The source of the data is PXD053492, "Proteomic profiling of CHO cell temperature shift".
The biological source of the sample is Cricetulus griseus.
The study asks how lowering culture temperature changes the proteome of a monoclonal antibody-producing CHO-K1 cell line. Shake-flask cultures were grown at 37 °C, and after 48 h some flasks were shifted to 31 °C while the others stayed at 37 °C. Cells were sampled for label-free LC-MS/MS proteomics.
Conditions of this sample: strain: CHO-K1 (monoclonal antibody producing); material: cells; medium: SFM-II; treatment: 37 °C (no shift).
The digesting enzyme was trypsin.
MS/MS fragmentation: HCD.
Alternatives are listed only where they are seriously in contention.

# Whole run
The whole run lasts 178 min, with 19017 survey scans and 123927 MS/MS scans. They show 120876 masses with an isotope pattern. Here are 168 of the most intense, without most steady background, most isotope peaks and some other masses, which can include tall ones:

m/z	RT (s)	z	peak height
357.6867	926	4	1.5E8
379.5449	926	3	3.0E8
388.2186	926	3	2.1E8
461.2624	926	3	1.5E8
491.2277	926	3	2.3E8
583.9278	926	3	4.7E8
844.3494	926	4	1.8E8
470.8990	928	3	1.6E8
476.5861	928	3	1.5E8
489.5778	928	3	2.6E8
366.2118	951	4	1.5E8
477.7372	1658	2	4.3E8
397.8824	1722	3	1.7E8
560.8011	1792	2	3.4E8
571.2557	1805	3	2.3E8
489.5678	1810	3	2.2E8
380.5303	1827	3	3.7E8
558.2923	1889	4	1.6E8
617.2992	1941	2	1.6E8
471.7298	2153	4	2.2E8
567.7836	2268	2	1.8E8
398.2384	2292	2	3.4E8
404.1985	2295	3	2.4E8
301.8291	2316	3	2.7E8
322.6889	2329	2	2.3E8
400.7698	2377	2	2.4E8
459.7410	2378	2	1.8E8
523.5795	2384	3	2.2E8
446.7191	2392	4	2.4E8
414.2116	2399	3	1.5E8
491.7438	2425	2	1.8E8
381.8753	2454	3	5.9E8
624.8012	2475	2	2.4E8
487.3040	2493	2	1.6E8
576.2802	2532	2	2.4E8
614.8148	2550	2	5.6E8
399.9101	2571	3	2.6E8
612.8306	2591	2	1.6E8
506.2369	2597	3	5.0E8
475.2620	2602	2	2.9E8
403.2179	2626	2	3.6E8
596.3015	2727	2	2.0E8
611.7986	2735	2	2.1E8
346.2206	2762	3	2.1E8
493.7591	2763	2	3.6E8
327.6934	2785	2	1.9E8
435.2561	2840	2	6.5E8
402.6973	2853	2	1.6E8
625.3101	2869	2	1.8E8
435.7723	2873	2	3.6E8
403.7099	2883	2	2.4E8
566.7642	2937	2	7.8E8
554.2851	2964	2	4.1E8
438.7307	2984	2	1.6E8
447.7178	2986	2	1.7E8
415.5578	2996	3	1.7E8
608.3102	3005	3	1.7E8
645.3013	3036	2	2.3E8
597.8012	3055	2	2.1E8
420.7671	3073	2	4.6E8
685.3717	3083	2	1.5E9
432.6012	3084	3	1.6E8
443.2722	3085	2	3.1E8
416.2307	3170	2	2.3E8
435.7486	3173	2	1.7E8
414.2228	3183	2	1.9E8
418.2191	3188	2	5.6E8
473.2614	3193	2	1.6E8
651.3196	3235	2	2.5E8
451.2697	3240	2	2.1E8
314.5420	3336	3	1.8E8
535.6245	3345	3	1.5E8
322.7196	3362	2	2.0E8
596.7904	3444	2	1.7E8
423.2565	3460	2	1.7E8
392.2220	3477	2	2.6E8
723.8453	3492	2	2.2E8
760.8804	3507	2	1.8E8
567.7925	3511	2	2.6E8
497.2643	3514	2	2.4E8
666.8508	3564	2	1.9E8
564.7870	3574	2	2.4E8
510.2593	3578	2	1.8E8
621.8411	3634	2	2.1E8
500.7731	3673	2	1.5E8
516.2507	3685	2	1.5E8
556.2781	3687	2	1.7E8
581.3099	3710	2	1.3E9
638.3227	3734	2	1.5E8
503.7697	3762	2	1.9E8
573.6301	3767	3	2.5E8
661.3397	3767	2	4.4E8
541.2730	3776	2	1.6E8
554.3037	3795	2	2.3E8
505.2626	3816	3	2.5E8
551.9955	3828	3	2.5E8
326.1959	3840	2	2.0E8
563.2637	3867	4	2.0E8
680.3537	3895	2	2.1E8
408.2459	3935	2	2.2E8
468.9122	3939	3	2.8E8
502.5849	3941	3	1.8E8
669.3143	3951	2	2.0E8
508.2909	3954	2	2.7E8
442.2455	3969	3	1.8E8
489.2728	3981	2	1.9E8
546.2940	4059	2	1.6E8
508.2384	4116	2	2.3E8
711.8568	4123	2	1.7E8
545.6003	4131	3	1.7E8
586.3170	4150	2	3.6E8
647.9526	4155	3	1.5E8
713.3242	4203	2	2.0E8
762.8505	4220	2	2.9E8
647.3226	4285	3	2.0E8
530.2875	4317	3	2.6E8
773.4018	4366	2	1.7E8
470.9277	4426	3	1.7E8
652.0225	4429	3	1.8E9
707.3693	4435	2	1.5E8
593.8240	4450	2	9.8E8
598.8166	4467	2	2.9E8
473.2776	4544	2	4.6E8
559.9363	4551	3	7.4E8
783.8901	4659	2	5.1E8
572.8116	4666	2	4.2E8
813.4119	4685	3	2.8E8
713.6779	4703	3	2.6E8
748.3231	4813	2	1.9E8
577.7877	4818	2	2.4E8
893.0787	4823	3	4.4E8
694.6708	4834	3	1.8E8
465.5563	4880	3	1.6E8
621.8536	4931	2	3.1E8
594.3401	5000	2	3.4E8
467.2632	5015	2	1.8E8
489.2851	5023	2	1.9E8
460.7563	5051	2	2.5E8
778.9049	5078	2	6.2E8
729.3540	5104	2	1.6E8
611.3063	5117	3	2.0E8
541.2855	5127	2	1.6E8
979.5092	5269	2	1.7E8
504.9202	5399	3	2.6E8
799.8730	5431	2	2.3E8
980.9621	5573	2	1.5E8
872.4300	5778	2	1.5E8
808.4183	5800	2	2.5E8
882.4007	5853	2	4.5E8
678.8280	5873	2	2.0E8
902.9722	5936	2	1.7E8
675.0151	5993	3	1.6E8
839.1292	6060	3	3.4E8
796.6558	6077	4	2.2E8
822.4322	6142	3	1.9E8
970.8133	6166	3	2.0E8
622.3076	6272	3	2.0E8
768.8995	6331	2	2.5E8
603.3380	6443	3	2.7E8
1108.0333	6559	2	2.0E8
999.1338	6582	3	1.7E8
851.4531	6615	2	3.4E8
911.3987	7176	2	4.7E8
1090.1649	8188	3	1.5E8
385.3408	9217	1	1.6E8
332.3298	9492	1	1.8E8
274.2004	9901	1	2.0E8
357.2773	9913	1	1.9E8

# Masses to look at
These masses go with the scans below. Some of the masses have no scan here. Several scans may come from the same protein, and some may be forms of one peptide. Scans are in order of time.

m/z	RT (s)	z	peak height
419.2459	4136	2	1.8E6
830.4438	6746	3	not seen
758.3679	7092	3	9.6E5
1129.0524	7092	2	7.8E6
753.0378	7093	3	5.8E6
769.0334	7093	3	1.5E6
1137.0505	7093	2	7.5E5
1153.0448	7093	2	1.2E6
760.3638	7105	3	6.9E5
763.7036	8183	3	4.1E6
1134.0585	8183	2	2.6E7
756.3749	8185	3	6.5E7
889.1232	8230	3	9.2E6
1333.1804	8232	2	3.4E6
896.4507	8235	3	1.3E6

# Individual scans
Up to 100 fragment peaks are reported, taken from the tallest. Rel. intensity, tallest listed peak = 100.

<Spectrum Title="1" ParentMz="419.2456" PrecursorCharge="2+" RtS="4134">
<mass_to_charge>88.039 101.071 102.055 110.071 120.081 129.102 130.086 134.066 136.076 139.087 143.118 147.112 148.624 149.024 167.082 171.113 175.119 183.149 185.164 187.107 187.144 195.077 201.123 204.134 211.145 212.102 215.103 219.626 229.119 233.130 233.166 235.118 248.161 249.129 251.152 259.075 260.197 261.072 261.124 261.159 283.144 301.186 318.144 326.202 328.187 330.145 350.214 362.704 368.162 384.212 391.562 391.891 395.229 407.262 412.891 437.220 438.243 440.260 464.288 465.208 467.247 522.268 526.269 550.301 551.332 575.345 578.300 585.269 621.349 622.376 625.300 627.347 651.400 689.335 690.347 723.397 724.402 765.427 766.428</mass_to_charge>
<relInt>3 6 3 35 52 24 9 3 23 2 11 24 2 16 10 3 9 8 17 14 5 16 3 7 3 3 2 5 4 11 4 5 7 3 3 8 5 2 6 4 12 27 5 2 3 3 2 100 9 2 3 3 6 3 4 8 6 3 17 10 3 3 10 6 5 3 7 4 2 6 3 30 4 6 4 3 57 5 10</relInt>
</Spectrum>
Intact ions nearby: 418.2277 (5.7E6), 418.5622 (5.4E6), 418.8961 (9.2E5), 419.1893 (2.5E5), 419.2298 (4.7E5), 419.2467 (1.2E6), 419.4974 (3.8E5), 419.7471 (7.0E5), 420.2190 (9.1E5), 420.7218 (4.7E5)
Fragment matches: 147.112 [y1+]; 260.197 [y2+]; 407.262 [y3+]; 464.288 [y4+]; 627.347 [y5+]; 724.402 [y6+]; 362.704 [y6++]; 211.145 [b2+]; 578.300 [b5+]; 129.102 [y1-H2O+]; 130.086 [y1-NH3+]; 183.149 [a2+]; 550.301 [a5+]; 233.130 [int PY-CO]; 233.166 [int FI-CO]; 261.124 [int PY]; 261.159 [int FI]; 318.144 [int PYG]; 368.162 [int YGF]; 120.081 [imm. F]; 136.076 [imm. Y]
Putative peptide: IPYGFIK
Reliability: confident
Looks chimeric with: QM(ox)VIDVLHPGK, 3+, precursor 418.23. Ions: 204.134 [y2+]; 301.186 [y3+]; 438.243 [y4+]; 551.332 [y5+]; 765.427 [y7+]

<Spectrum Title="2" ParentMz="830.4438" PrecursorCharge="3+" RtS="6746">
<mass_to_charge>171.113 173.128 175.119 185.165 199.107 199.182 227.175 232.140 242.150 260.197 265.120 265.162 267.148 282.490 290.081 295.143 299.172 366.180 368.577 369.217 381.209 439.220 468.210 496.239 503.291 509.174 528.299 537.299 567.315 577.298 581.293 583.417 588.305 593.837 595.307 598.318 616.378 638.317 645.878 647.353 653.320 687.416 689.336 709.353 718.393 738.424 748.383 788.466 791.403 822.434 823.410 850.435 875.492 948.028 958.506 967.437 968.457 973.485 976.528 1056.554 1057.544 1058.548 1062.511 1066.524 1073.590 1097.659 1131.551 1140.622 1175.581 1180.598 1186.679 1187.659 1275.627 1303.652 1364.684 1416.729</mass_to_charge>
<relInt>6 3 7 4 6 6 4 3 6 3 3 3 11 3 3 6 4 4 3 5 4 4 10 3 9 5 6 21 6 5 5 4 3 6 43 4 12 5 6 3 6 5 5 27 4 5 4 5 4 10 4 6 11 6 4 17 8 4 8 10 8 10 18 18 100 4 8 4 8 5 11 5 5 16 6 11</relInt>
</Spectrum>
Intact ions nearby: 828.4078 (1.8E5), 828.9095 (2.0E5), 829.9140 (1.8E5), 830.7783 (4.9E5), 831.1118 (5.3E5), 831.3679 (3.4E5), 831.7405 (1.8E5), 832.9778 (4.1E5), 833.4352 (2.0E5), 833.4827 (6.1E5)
Fragment matches: 175.119 [y1+]; 232.140 [y2+]; 503.291 [y5+]; 616.378 [y6+]; 687.416 [y7+]; 788.466 [y8+]; 875.492 [y9+]; 976.528 [y10+]; 1073.590 [y11+]; 537.299 [y11++]; 1186.679 [y12+]; 593.837 [y12++]; 948.028 [y19++]; 199.107 [b2+]; 496.239 [b5+]; 595.307 [b6+]; 850.435 [b9+]; 1062.511 [b11+]; 1175.581 [b12+]; 1303.652 [b13+]; 1416.729 [b14+]; 1056.554 [y11-NH3+]; 528.299 [y11-H2O++]; 577.298 [b6-H2O+]; 171.113 [a2+]; 567.315 [a6+]; 822.434 [a9+]; 242.150 [int LQ]; 468.210 [int PTGPD]; 581.293 [int PTGPDL]
Putative peptide: TPEPAVPTGPDLQLPTSTALGTLGR
Reliability: confident

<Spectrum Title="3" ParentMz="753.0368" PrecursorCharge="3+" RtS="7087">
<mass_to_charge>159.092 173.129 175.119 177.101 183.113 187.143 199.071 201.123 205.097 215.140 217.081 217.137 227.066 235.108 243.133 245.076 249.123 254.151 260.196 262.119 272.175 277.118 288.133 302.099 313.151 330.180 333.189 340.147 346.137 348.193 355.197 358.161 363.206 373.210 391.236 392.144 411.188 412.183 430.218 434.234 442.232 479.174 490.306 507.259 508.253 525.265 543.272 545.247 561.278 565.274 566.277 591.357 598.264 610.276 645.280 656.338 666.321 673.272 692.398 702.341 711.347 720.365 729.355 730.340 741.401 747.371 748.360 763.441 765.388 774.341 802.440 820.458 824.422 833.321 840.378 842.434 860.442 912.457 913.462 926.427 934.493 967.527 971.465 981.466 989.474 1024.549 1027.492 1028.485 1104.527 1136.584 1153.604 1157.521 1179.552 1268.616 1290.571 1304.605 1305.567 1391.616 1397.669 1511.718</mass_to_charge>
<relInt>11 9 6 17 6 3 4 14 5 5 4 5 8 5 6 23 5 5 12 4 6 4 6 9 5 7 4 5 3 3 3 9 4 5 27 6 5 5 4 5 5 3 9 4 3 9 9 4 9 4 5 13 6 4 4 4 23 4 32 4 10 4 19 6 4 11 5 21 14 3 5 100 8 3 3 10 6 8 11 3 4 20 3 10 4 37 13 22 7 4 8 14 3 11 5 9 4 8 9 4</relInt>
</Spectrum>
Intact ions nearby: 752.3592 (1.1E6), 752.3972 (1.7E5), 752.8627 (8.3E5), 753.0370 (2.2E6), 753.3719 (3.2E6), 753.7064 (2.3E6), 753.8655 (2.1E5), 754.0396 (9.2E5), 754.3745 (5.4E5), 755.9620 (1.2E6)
Fragment matches: 260.196 [y2+]; 391.236 [y3+]; 490.306 [y4+]; 591.357 [y5+]; 692.398 [y6+]; 763.441 [y7+]; 820.458 [y8+]; 967.527 [y9+]; 1024.549 [y10+]; 1153.604 [y11+]; 1268.616 [y12+]; 1397.669 [y13+]; 201.123 [b2+]; 373.210 [b4+]; 561.278 [b6+]; 747.371 [b7+]; 860.442 [b8+]; 989.474 [b9+]; 1104.527 [b10+]; 1290.571 [b12+]; 802.440 [y8-H2O+]; 1136.584 [y11-NH3+]; 183.113 [b2-H2O+]; 254.151 [b3-H2O+]; 355.197 [b4-H2O+]; 442.232 [b5-H2O+]; 543.272 [b6-H2O+]; 729.355 [b7-H2O+]; 842.434 [b8-H2O+]; 971.465 [b9-H2O+]; 173.129 [a2+]; 177.101 [int GF-CO]; 205.097 [int GF]; 215.140 [int LE-CO]; 217.081 [int ED-CO]; 227.066 [int ED-H2O]; 243.133 [int LE]; 245.076 [int ED]; 262.119 [int GFG]; 288.133 [int TW]; 302.099 [int DEG]; 340.147 [int LED-H2O]; 358.161 [int LED]; 159.092 [imm. W]
Putative peptide: LSATSTWLEDEGFGATTVMLK
Reliability: confident
Looks chimeric with: LSFEDFVTMTASR, 2+, precursor 752.36. Ions: 175.119 [y1+]; 333.189 [y3+]; 348.193 [b3+]; 434.234 [y4+]; 565.274 [y5+]; 666.321 [y6+]; 765.388 [y7+]; 912.457 [y8+]; 1027.492 [y9+]

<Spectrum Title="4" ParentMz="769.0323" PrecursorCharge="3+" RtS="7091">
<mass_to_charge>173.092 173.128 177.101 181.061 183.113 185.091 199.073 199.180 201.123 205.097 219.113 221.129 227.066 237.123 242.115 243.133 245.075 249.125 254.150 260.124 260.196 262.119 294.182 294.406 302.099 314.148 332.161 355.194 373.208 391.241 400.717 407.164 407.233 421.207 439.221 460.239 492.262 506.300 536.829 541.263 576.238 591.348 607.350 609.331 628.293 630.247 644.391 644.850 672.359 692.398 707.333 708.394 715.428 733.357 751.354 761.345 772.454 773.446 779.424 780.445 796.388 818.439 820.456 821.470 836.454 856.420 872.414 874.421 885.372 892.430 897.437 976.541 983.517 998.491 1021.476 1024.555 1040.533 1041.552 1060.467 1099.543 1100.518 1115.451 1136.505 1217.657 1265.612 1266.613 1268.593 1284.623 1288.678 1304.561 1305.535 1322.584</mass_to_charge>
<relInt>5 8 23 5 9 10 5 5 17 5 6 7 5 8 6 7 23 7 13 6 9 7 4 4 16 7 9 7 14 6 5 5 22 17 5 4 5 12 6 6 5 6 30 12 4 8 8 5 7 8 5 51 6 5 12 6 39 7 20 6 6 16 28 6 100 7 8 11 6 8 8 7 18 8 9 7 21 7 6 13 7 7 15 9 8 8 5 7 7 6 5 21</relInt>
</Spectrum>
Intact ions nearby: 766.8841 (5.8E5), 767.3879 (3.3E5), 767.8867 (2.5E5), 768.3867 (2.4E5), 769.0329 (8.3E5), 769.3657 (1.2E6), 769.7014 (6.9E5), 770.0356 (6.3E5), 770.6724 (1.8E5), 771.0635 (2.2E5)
Against scan 3, the neutral mass is about 47.99 Da heavier. Recurring here: scan 3's b2+, b4+ and y2+.
Fragment matches: 260.196 [y2+]; 407.233 [y3+]; 506.300 [y4+]; 607.350 [y5+]; 708.394 [y6+]; 779.424 [y7+]; 836.454 [y8+]; 983.517 [y9+]; 492.262 [y9++]; 1040.533 [y10+]; 1284.623 [y12+]; 707.333 [y13++]; 201.123 [b2+]; 373.208 [b4+]; 460.239 [b5+]; 892.430 [b8+]; 1021.476 [b9+]; 1136.505 [b10+]; 1322.584 [b12+]; 715.428 [y7-CH4SO+]; 772.454 [y8-CH4SO+]; 818.439 [y8-H2O+]; 976.541 [y10-CH4SO+]; 1266.613 [y12-H2O+]; 183.113 [b2-H2O+]; 254.150 [b3-H2O+]; 355.194 [b4-H2O+]; 761.345 [b7-H2O+]; 874.421 [b8-H2O+]; 1304.561 [b12-H2O+]; 173.128 [a2+]; 173.092 [int AT]; 177.101 [int GF-CO]; 205.097 [int GF]; 227.066 [int ED-H2O]; 242.115 [int SAT-H2O]; 243.133 [int LE]; 245.075 [int ED]; 260.124 [int SAT]; 262.119 [int GFG]; 302.099 [int DEG]; 332.161 [int W(diox)L]
Putative peptide: LSATSTW(diox)LEDEGFGATTVM(ox)LK
Reliability: probable

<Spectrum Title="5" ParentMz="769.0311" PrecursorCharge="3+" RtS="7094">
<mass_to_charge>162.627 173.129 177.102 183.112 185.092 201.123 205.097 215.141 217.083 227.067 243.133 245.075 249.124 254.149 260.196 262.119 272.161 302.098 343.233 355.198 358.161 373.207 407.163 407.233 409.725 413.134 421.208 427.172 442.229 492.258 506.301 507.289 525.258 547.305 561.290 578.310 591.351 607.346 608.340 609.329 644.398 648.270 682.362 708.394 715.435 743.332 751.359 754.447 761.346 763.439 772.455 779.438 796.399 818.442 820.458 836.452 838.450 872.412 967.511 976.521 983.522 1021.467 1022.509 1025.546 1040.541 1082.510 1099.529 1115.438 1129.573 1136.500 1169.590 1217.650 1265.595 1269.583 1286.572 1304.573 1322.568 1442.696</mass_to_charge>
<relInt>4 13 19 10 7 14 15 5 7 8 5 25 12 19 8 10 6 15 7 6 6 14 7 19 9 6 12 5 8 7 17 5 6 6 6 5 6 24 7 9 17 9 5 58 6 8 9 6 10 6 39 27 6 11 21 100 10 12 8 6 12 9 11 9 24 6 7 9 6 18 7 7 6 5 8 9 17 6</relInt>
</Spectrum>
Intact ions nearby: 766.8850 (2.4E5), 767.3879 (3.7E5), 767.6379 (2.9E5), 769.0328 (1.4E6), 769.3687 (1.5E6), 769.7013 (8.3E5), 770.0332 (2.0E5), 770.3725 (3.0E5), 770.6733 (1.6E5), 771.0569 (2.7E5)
Same precursor as scan 4 and at about the same time. The peaks in common include that scan's y4+, y5+, y6+, y7+, y8+, y9+, y9++ and y10+.
Fragment matches: 260.196 [y2+]; 407.233 [y3+]; 506.301 [y4+]; 607.346 [y5+]; 708.394 [y6+]; 779.438 [y7+]; 836.452 [y8+]; 983.522 [y9+]; 492.258 [y9++]; 1040.541 [y10+]; 1169.590 [y11+]; 201.123 [b2+]; 272.161 [b3+]; 373.207 [b4+]; 561.290 [b6+]; 1021.467 [b9+]; 1136.500 [b10+]; 1322.568 [b12+]; 343.233 [y3-CH4SO+]; 644.398 [y6-CH4SO+]; 715.435 [y7-CH4SO+]; 772.455 [y8-CH4SO+]; 818.442 [y8-H2O+]; 409.725 [y8-H2O++]; 183.112 [b2-H2O+]; 254.149 [b3-H2O+]; 355.198 [b4-H2O+]; 442.229 [b5-H2O+]; 761.346 [b7-H2O+]; 1304.573 [b12-H2O+]; 173.129 [a2+]; 177.102 [int GF-CO]; 205.097 [int GF]; 215.141 [int LE-CO]; 217.083 [int ED-CO]; 227.067 [int ED-H2O]; 243.133 [int LE]; 245.075 [int ED]; 262.119 [int GFG]; 302.098 [int DEG]; 358.161 [int LED]
Putative peptide: LSATSTW(diox)LEDEGFGATTVM(ox)LK
Reliability: probable

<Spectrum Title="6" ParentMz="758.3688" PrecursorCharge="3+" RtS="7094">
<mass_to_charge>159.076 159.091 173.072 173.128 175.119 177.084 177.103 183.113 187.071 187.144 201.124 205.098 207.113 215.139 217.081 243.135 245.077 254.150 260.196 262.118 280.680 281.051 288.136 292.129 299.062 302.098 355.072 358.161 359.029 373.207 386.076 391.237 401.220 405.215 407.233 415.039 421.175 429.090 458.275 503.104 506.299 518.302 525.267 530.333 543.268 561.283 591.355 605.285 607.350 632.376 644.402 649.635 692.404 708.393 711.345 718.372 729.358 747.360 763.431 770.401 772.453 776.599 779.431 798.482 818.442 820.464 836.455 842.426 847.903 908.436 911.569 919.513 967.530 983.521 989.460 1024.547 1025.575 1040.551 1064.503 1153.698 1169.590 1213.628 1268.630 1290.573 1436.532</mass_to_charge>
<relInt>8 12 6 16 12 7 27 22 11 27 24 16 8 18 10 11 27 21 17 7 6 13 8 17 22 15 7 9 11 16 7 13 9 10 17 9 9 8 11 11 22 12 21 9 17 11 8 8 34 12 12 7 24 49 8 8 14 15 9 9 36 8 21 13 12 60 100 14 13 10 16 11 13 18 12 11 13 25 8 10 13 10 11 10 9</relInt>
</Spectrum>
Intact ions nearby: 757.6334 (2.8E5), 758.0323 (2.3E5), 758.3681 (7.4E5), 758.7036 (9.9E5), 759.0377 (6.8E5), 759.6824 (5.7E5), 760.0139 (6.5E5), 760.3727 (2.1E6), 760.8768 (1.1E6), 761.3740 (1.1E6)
Against scan 3, the neutral mass is about 16.00 Da heavier. Recurring here: that scan's b2+, b4+, b6+, b7+, b12+ and y2+. Shifted by that mass: scan 3's y3+ to 407.233, y4+ to 506.299, y5+ to 607.350, y6+ to 708.393, y7+ to 779.431.
Fragment matches: 260.196 [y2+]; 407.233 [y3+]; 506.299 [y4+]; 607.350 [y5+]; 708.393 [y6+]; 779.431 [y7+]; 836.455 [y8+]; 983.521 [y9+]; 1040.551 [y10+]; 1169.590 [y11+]; 201.124 [b2+]; 373.207 [b4+]; 561.283 [b6+]; 747.360 [b7+]; 1290.573 [b12+]; 772.453 [y8-CH4SO+]; 818.442 [y8-H2O+]; 847.903 [y15-H2O++]; 183.113 [b2-H2O+]; 254.150 [b3-H2O+]; 543.268 [b6-H2O+]; 729.358 [b7-H2O+]; 842.426 [b8-H2O+]; 173.128 [a2+]; 159.076 [int SA]; 177.103 [int GF-CO]; 187.071 [int EG]; 205.098 [int GF]; 215.139 [int LE-CO]; 217.081 [int ED-CO]; 243.135 [int LE]; 245.077 [int ED]; 262.118 [int GFG]; 288.136 [int TW]; 302.098 [int DEG]; 358.161 [int LED]; 401.220 [int TWL]; 159.091 [imm. W]
Putative peptide: LSATSTWLEDEGFGATTVM(ox)LK
Reliability: confident

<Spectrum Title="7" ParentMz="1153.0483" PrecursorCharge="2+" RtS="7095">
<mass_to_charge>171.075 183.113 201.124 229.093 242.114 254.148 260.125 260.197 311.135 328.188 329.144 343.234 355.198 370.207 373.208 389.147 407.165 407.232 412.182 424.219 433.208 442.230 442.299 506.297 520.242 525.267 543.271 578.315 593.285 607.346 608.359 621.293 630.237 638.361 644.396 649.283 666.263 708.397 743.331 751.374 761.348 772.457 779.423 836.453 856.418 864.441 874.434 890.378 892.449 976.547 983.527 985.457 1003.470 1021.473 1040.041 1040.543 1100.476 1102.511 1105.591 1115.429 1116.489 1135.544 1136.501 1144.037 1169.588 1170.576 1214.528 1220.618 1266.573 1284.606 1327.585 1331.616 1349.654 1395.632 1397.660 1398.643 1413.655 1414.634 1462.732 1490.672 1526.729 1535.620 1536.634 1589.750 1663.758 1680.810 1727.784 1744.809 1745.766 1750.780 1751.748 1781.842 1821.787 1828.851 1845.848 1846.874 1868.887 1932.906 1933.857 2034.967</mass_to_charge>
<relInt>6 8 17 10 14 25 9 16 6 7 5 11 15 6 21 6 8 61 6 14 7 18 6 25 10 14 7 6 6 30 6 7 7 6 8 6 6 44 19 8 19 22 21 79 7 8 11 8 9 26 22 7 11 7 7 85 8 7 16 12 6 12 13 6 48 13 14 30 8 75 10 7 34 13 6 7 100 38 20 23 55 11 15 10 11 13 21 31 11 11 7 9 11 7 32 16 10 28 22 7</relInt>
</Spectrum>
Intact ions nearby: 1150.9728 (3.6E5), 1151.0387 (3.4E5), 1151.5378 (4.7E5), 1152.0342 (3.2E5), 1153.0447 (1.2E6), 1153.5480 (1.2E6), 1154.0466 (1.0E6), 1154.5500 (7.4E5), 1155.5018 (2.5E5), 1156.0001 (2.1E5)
Same neutral mass as scan 4, in a different charge state and at about the same time. Recurring here: that scan's y4+, y5+, y6+, y7+, y8+, y9+, y10+ and y12+.
Fragment matches: 260.197 [y2+]; 407.232 [y3+]; 506.297 [y4+]; 607.346 [y5+]; 708.397 [y6+]; 779.423 [y7+]; 836.453 [y8+]; 983.527 [y9+]; 1040.543 [y10+]; 1169.588 [y11+]; 1284.606 [y12+]; 1413.655 [y13+]; 1526.729 [y14+]; 1744.809 [y15+]; 1845.848 [y16+]; 1932.906 [y17+]; 201.124 [b2+]; 373.208 [b4+]; 892.449 [b8+]; 1021.473 [b9+]; 1136.501 [b10+]; 343.234 [y3-CH4SO+]; 442.299 [y4-CH4SO+]; 644.396 [y6-CH4SO+]; 772.457 [y8-CH4SO+]; 976.547 [y10-CH4SO+]; 1105.591 [y11-CH4SO+]; 1220.618 [y12-CH4SO+]; 1349.654 [y13-CH4SO+]; 1395.632 [y13-H2O+]; 1462.732 [y14-CH4SO+]; 1680.810 [y15-CH4SO+]; 1727.784 [y15-NH3+]; 1828.851 [y16-NH3+]; 1868.887 [y17-CH4SO+]; 183.113 [b2-H2O+]; 254.148 [b3-H2O+]; 355.198 [b4-H2O+]; 442.230 [b5-H2O+]; 543.271 [b6-H2O+]; 761.348 [b7-H2O+]; 874.434 [b8-H2O+]; 1003.470 [b9-H2O+]; 864.441 [a8+]; 1144.037 [p-H2O++]; 242.114 [int SAT-H2O]; 260.125 [int SAT]; 433.208 [int TW(diox)L]; 520.242 [int STW(diox)L]
Putative peptide: LSATSTW(diox)LEDEGFGATTVM(ox)LK
Reliability: probable

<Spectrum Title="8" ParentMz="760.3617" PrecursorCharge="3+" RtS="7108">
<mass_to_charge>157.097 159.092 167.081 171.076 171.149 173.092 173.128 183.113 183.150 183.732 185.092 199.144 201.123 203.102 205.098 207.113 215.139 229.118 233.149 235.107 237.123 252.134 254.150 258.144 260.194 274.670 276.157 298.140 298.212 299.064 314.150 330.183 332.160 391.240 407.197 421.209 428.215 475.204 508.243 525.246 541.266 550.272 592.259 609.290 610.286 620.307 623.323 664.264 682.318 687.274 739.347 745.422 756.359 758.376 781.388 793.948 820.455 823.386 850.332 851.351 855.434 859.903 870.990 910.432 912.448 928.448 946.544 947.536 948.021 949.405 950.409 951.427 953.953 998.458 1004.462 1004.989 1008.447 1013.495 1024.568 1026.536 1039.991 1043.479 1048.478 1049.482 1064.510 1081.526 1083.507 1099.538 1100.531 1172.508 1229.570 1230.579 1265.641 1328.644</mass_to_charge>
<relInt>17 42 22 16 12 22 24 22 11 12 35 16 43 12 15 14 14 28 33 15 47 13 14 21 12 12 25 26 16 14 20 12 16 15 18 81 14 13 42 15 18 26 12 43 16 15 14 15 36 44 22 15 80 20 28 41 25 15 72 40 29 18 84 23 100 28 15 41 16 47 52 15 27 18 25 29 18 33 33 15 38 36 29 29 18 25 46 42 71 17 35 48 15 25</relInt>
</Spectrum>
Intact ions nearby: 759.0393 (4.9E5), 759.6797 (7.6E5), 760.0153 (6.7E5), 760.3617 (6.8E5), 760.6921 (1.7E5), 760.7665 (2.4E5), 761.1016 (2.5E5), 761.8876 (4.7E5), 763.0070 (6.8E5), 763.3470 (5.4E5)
Against scan 3, this peptide measures about 21.97 Da heavier. Shared peaks include scan 3's b2+, y2+, y3+, y8+ and y10+.
Fragment matches: 260.194 [y2+]; 391.240 [y3+]; 820.455 [y8+]; 1024.568 [y10+]; 859.903 [y15++]; 910.432 [y16++]; 953.953 [y17++]; 1004.462 [y18++]; 1039.991 [y19++]; 1083.507 [y20++]; 201.123 [b2+]; 745.422 [y7-H2O+]; 183.113 [b2-H2O+]; 254.150 [b3-H2O+]; 173.128 [a2+]; 159.092 [imm. W]
Putative peptide: LSATSTWLEDEGFGATTVMLK with a sodium ion in place of a proton (+21.982 Da) (unlocalised)
Reliability: probable

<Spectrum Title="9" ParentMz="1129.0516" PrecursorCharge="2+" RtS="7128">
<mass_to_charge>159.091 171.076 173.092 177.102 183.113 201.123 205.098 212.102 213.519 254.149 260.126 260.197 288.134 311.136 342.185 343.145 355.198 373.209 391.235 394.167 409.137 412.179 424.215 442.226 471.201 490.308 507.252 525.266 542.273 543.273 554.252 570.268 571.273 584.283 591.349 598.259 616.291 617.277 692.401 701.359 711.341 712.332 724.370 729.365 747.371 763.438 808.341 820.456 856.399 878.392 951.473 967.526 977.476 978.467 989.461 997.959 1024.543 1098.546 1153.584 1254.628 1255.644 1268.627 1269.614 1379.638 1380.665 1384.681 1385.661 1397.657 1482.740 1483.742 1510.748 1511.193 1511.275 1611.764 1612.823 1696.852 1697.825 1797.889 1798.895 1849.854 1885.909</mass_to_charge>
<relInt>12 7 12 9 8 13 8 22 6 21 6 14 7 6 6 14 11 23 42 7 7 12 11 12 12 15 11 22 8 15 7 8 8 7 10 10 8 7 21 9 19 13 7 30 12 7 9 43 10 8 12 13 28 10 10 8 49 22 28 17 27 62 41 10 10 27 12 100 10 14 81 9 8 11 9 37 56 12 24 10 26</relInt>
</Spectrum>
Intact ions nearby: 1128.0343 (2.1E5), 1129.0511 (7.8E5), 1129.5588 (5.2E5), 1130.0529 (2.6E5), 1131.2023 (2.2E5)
The same neutral mass as scan 3, in a different charge state. Shared peaks include scan 3's y6+, y7+, y8+, y9+, y10+, y11+, y12+ and y13+.
Fragment matches: 260.197 [y2+]; 391.235 [y3+]; 490.308 [y4+]; 591.349 [y5+]; 692.401 [y6+]; 763.438 [y7+]; 820.456 [y8+]; 967.526 [y9+]; 1024.543 [y10+]; 1153.584 [y11+]; 1268.627 [y12+]; 1397.657 [y13+]; 1510.748 [y14+]; 1696.852 [y15+]; 1797.889 [y16+]; 201.123 [b2+]; 373.209 [b4+]; 747.371 [b7+]; 1379.638 [y13-H2O+]; 183.113 [b2-H2O+]; 254.149 [b3-H2O+]; 355.198 [b4-H2O+]; 442.226 [b5-H2O+]; 543.273 [b6-H2O+]; 729.365 [b7-H2O+]; 173.092 [int AT]; 177.102 [int GF-CO]; 205.098 [int GF]; 260.126 [int SAT]; 288.134 [int TW]; 159.091 [imm. W]; 1798.895 [y16+ M+1]
Putative peptide: LSATSTWLEDEGFGATTVMLK
Reliability: confident

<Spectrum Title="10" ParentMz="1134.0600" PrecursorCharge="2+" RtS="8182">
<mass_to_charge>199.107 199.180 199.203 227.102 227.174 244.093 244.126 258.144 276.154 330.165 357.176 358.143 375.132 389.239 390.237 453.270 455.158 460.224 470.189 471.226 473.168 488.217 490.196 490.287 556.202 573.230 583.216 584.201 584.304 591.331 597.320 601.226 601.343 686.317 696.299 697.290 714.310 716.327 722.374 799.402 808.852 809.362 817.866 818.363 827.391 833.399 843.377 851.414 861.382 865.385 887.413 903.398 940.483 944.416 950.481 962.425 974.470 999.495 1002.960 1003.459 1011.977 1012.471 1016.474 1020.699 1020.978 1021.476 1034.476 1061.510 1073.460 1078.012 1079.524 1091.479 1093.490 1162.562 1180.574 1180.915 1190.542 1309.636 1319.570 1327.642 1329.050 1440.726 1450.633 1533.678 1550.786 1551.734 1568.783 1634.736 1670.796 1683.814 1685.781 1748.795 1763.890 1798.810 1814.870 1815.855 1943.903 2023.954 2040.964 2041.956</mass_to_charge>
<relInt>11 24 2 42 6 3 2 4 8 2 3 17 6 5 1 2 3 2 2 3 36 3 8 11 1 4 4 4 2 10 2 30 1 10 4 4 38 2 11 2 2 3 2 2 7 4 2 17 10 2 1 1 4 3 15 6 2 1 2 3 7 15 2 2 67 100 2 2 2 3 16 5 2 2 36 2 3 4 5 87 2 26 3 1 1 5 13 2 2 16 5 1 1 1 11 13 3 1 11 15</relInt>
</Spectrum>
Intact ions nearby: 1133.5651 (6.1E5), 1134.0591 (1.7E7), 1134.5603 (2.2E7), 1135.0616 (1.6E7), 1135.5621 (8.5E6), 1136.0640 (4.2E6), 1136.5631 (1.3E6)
Fragment matches: 276.154 [y2+]; 389.239 [y3+]; 490.287 [y4+]; 591.331 [y5+]; 722.374 [y6+]; 851.414 [y7+]; 950.481 [y8+]; 1079.524 [y9+]; 1180.574 [y10+]; 1327.642 [y11+]; 1440.726 [y12+]; 1568.783 [y13+]; 1683.814 [y14+]; 1814.870 [y15+]; 1943.903 [y16+]; 2040.964 [y17+]; 1020.978 [y17++]; 227.174 [b2+]; 453.270 [b4+]; 584.304 [b5+]; 827.391 [b7+]; 940.483 [b8+]; 258.144 [y2-H2O+]; 833.399 [y7-H2O+]; 1061.510 [y9-H2O+]; 1162.562 [y10-H2O+]; 1309.636 [y11-H2O+]; 1550.786 [y13-H2O+]; 1011.977 [y17-H2O++]; 1012.471 [y17-NH3++]; 199.180 [a2+]; 799.402 [a7+]; 199.107 [int PE-CO]; 227.102 [int PE]; 244.093 [int DQ]; 330.165 [int TEV]; 357.176 [int DQI]; 358.143 [int PEM]; 375.132 [int MDQ]; 471.226 [int IPEM]; 473.168 [int PEMD]; 488.217 [int MDQI]; 601.226 [int PEMDQ]; 714.310 [int PEMDQI]; 1021.476 [y17++ M+1]; 2041.956 [y17+ M+1]
Putative peptide: LIPEMDQIFTEVEMTTLEK
Reliability: confident

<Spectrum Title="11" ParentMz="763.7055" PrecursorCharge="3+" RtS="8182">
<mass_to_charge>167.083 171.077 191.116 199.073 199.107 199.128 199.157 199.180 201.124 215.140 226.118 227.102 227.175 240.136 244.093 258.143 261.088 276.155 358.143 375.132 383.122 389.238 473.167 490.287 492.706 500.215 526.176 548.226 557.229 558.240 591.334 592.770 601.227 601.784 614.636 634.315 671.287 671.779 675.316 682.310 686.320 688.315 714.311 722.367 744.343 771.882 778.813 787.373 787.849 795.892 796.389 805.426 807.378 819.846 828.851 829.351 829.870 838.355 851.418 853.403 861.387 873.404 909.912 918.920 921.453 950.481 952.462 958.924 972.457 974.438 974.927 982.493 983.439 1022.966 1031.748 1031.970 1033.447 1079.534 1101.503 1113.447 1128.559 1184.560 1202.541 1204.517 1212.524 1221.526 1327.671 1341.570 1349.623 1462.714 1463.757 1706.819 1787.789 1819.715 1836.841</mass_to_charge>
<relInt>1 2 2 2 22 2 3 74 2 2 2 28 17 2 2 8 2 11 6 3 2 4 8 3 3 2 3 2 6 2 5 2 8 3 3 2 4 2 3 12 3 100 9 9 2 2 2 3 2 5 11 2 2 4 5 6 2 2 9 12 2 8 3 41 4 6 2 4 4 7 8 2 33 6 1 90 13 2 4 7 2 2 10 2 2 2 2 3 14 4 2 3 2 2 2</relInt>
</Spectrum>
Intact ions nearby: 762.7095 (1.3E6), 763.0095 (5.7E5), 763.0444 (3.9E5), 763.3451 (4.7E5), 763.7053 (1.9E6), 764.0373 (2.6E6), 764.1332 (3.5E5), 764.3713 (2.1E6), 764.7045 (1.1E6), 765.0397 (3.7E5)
Relative to scan 10, this peptide measures about 21.99 Da heavier. Shared peaks include that scan's b2+, y2+, y3+, y4+, y5+, y6+, y7+ and y8+. Moved by the same mass, divided by the ion's charge: that scan's y9+ to 1101.503, y11+ to 1349.623, y12+ to 1462.714, y15+ to 1836.841, y17++ to 1031.970.
Fragment matches: 276.155 [y2+]; 389.238 [y3+]; 490.287 [y4+]; 591.334 [y5+]; 722.367 [y6+]; 851.418 [y7+]; 950.481 [y8+]; 1101.503 [y9+]; 601.784 [y10++]; 1349.623 [y11+]; 675.316 [y11++]; 1462.714 [y12+]; 795.892 [y13++]; 853.403 [y14++]; 1836.841 [y15+]; 918.920 [y15++]; 983.439 [y16++]; 1031.970 [y17++]; 688.315 [y17+++]; 227.175 [b2+]; 258.143 [y2-H2O+]; 1184.560 [y10-H2O+]; 592.770 [y10-H2O++]; 787.373 [y13-NH3++]; 909.912 [y15-H2O++]; 974.438 [y16-H2O++]; 974.927 [y16-NH3++]; 1022.966 [y17-H2O++]; 199.180 [a2+]; 199.107 [int PE-CO]; 215.140 [int TL]; 227.102 [int PE]; 244.093 [int DQ]; 261.088 [int EM]; 358.143 [int PEM]; 375.132 [int MDQ]; 473.167 [int PEMD]; 601.227 [int PEMDQ]; 714.311 [int PEMDQI]
Putative peptide: LIPEMDQIFTEVEMTTLEK with a sodium ion in place of a proton (+21.982 Da) (unlocalised)
Reliability: probable

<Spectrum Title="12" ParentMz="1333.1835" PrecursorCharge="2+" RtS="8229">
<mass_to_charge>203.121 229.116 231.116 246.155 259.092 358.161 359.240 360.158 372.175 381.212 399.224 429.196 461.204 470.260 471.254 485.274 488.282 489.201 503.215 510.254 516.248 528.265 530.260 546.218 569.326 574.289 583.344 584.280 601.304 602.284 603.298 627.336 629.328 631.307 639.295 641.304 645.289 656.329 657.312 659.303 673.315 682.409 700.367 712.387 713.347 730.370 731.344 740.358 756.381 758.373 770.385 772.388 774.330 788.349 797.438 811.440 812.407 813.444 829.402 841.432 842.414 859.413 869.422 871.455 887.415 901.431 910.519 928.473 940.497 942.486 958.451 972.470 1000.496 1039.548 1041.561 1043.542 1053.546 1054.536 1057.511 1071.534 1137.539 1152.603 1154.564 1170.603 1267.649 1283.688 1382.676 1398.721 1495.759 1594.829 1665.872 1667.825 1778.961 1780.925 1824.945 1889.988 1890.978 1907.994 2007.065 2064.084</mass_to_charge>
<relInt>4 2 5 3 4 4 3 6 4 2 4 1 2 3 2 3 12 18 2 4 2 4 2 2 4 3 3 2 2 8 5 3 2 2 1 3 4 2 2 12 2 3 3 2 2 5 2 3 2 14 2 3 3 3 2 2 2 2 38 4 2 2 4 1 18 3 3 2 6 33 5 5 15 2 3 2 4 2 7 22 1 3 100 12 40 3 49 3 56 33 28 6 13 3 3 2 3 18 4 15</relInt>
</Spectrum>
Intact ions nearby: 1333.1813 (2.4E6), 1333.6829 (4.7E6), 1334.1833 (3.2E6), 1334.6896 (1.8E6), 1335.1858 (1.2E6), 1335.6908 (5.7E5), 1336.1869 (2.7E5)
Fragment matches: 246.155 [y2+]; 359.240 [y3+]; 488.282 [y4+]; 829.402 [y7+]; 942.486 [y8+]; 1057.511 [y9+]; 1154.564 [y10+]; 1267.649 [y11+]; 1382.676 [y12+]; 1495.759 [y13+]; 1594.829 [y14+]; 1665.872 [y15+]; 1778.961 [y16+]; 1907.994 [y17+]; 2007.065 [y18+]; 2064.084 [y19+]; 231.116 [b2+]; 360.158 [b3+]; 489.201 [b4+]; 602.284 [b5+]; 659.303 [b6+]; 758.373 [b7+]; 887.415 [b8+]; 1000.496 [b9+]; 1071.534 [b10+]; 1170.603 [b11+]; 1283.688 [b12+]; 1398.721 [b13+]; 471.254 [y4-NH3+]; 1137.539 [y10-NH3+]; 1889.988 [y17-H2O+]; 1890.978 [y17-NH3+]; 740.358 [b7-H2O+]; 1152.603 [b11-H2O+]; 203.121 [a2+]; 461.204 [a4+]; 574.289 [a5+]; 631.307 [a6+]; 1043.542 [a10+]; 229.116 [int VE]; 259.092 [int EE]; 358.161 [int VEE]; 372.175 [int EEI]; 399.224 [int EIGV]; 429.196 [int EEIG]
Putative peptide: MVEEIGVELAVLDLPDLPEDELAR
Reliability: confident

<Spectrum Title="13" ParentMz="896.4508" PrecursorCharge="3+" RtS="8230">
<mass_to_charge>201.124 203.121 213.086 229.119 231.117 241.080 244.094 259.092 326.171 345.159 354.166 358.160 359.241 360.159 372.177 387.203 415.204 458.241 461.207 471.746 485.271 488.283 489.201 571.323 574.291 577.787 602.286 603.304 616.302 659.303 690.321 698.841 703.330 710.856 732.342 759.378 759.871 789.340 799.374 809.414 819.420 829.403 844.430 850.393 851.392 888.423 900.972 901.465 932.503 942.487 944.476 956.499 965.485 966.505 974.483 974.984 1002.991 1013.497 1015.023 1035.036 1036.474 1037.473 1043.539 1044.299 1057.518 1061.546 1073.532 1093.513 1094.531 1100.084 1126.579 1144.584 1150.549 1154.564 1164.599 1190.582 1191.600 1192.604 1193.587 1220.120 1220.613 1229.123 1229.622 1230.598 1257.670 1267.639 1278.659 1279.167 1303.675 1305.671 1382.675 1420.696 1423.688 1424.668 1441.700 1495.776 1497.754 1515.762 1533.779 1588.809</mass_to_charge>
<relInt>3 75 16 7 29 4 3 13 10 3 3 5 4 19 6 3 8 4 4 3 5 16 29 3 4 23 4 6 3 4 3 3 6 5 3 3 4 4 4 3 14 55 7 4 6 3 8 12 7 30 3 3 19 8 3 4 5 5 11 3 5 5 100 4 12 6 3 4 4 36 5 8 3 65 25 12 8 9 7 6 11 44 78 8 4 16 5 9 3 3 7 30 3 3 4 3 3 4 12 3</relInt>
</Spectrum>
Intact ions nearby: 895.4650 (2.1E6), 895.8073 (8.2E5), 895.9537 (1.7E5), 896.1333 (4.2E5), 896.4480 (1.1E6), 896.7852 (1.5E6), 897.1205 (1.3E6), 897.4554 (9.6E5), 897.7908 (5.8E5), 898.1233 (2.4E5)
Fragment matches: no ion series assigned
Putative peptide: none found

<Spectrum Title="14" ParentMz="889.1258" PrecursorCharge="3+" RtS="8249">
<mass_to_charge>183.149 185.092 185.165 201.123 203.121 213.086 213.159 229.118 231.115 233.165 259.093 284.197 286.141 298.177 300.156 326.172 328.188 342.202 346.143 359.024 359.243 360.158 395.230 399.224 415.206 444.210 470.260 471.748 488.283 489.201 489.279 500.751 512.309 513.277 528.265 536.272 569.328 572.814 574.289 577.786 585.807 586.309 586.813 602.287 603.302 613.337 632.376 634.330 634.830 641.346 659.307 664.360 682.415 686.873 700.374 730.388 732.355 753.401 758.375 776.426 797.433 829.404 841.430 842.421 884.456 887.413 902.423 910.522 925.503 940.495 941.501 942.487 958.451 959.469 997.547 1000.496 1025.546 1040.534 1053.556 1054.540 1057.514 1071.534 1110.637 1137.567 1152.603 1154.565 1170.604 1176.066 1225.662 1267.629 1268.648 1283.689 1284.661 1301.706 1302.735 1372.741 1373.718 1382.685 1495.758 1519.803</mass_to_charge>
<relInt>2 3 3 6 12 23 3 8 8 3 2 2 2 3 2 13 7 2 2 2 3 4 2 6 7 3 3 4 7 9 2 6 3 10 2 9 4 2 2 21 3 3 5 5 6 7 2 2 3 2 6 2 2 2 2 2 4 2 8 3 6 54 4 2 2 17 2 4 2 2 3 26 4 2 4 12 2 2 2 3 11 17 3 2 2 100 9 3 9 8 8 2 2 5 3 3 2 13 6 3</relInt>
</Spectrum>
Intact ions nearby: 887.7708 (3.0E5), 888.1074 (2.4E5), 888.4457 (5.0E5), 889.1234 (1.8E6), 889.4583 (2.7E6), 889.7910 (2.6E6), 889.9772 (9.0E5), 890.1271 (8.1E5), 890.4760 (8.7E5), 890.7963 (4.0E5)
Same neutral mass as scan 12, in a different charge state and at about the same time. Shared peaks include scan 12's y3+, y4+, y7+, y8+, y9+, y10+, y12+ and y13+.
Fragment matches: 359.243 [y3+]; 488.283 [y4+]; 603.302 [y5+]; 732.355 [y6+]; 829.404 [y7+]; 415.206 [y7++]; 942.487 [y8+]; 471.748 [y8++]; 1057.514 [y9+]; 1154.565 [y10+]; 577.786 [y10++]; 634.330 [y11++]; 1382.685 [y12+]; 1495.758 [y13+]; 231.115 [b2+]; 360.158 [b3+]; 489.201 [b4+]; 602.287 [b5+]; 659.307 [b6+]; 758.375 [b7+]; 887.413 [b8+]; 1000.496 [b9+]; 1071.534 [b10+]; 1170.604 [b11+]; 1283.689 [b12+]; 1152.603 [b11-H2O+]; 203.121 [a2+]; 574.289 [a5+]; 185.092 [int PD-CO]; 185.165 [int VL-CO]; 201.123 [int VE-CO]; 213.086 [int PD]; 213.159 [int VL]; 229.118 [int VE]; 259.093 [int EE]; 284.197 [int LAV]; 286.141 [int GVE]; 300.156 [int EIG]; 326.172 [int DLP]; 328.188 [int VLD]; 342.202 [int VEL]; 399.224 [int EIGV]; 634.830 [y11++ M+1]
Putative peptide: MVEEIGVELAVLDLPDLPEDELAR
Reliability: confident

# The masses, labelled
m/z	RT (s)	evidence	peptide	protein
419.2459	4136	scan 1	IPYGFIK	Abhd10
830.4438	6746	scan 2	TPEPAVPTGPDLQLPTSTALGTLGR	Mediator of DNA damage checkpoint protein 1 (A0A061ILQ8)
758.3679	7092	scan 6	LSATSTWLEDEGFGATTVM(ox)LK	HYOU1
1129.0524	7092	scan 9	LSATSTWLEDEGFGATTVMLK	HYOU1
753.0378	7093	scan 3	LSATSTWLEDEGFGATTVMLK	HYOU1
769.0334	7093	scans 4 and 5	LSATSTW(diox)LEDEGFGATTVM(ox)LK	HYOU1
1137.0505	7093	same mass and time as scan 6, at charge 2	LSATSTWLEDEGFGATTVM(ox)LK	HYOU1
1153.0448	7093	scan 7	LSATSTW(diox)LEDEGFGATTVM(ox)LK	HYOU1
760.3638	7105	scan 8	LSATSTWLEDEGFGATTVMLK with a sodium ion in place of a proton (+21.982 Da) (unlocalised)	HYOU1
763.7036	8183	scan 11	LIPEMDQIFTEVEMTTLEK + a sodium ion in place of a proton (+21.982 Da) (site open)	HYOU1
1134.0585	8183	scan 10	LIPEMDQIFTEVEMTTLEK	HYOU1
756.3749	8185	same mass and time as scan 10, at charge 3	LIPEMDQIFTEVEMTTLEK	HYOU1
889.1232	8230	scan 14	MVEEIGVELAVLDLPDLPEDELAR	HYOU1
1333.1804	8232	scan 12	MVEEIGVELAVLDLPDLPEDELAR	HYOU1
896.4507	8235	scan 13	unlabelled	-

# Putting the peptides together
- Scans 3, 4, 5, 6, 7, 8, 9, 10, 11, 12 and 14: 3 peptides of Hypoxia up-regulated protein 1 (HYOU1, Q60432). These scans cover residues 695-718, 775-795 and 841-859 of its 999 residues.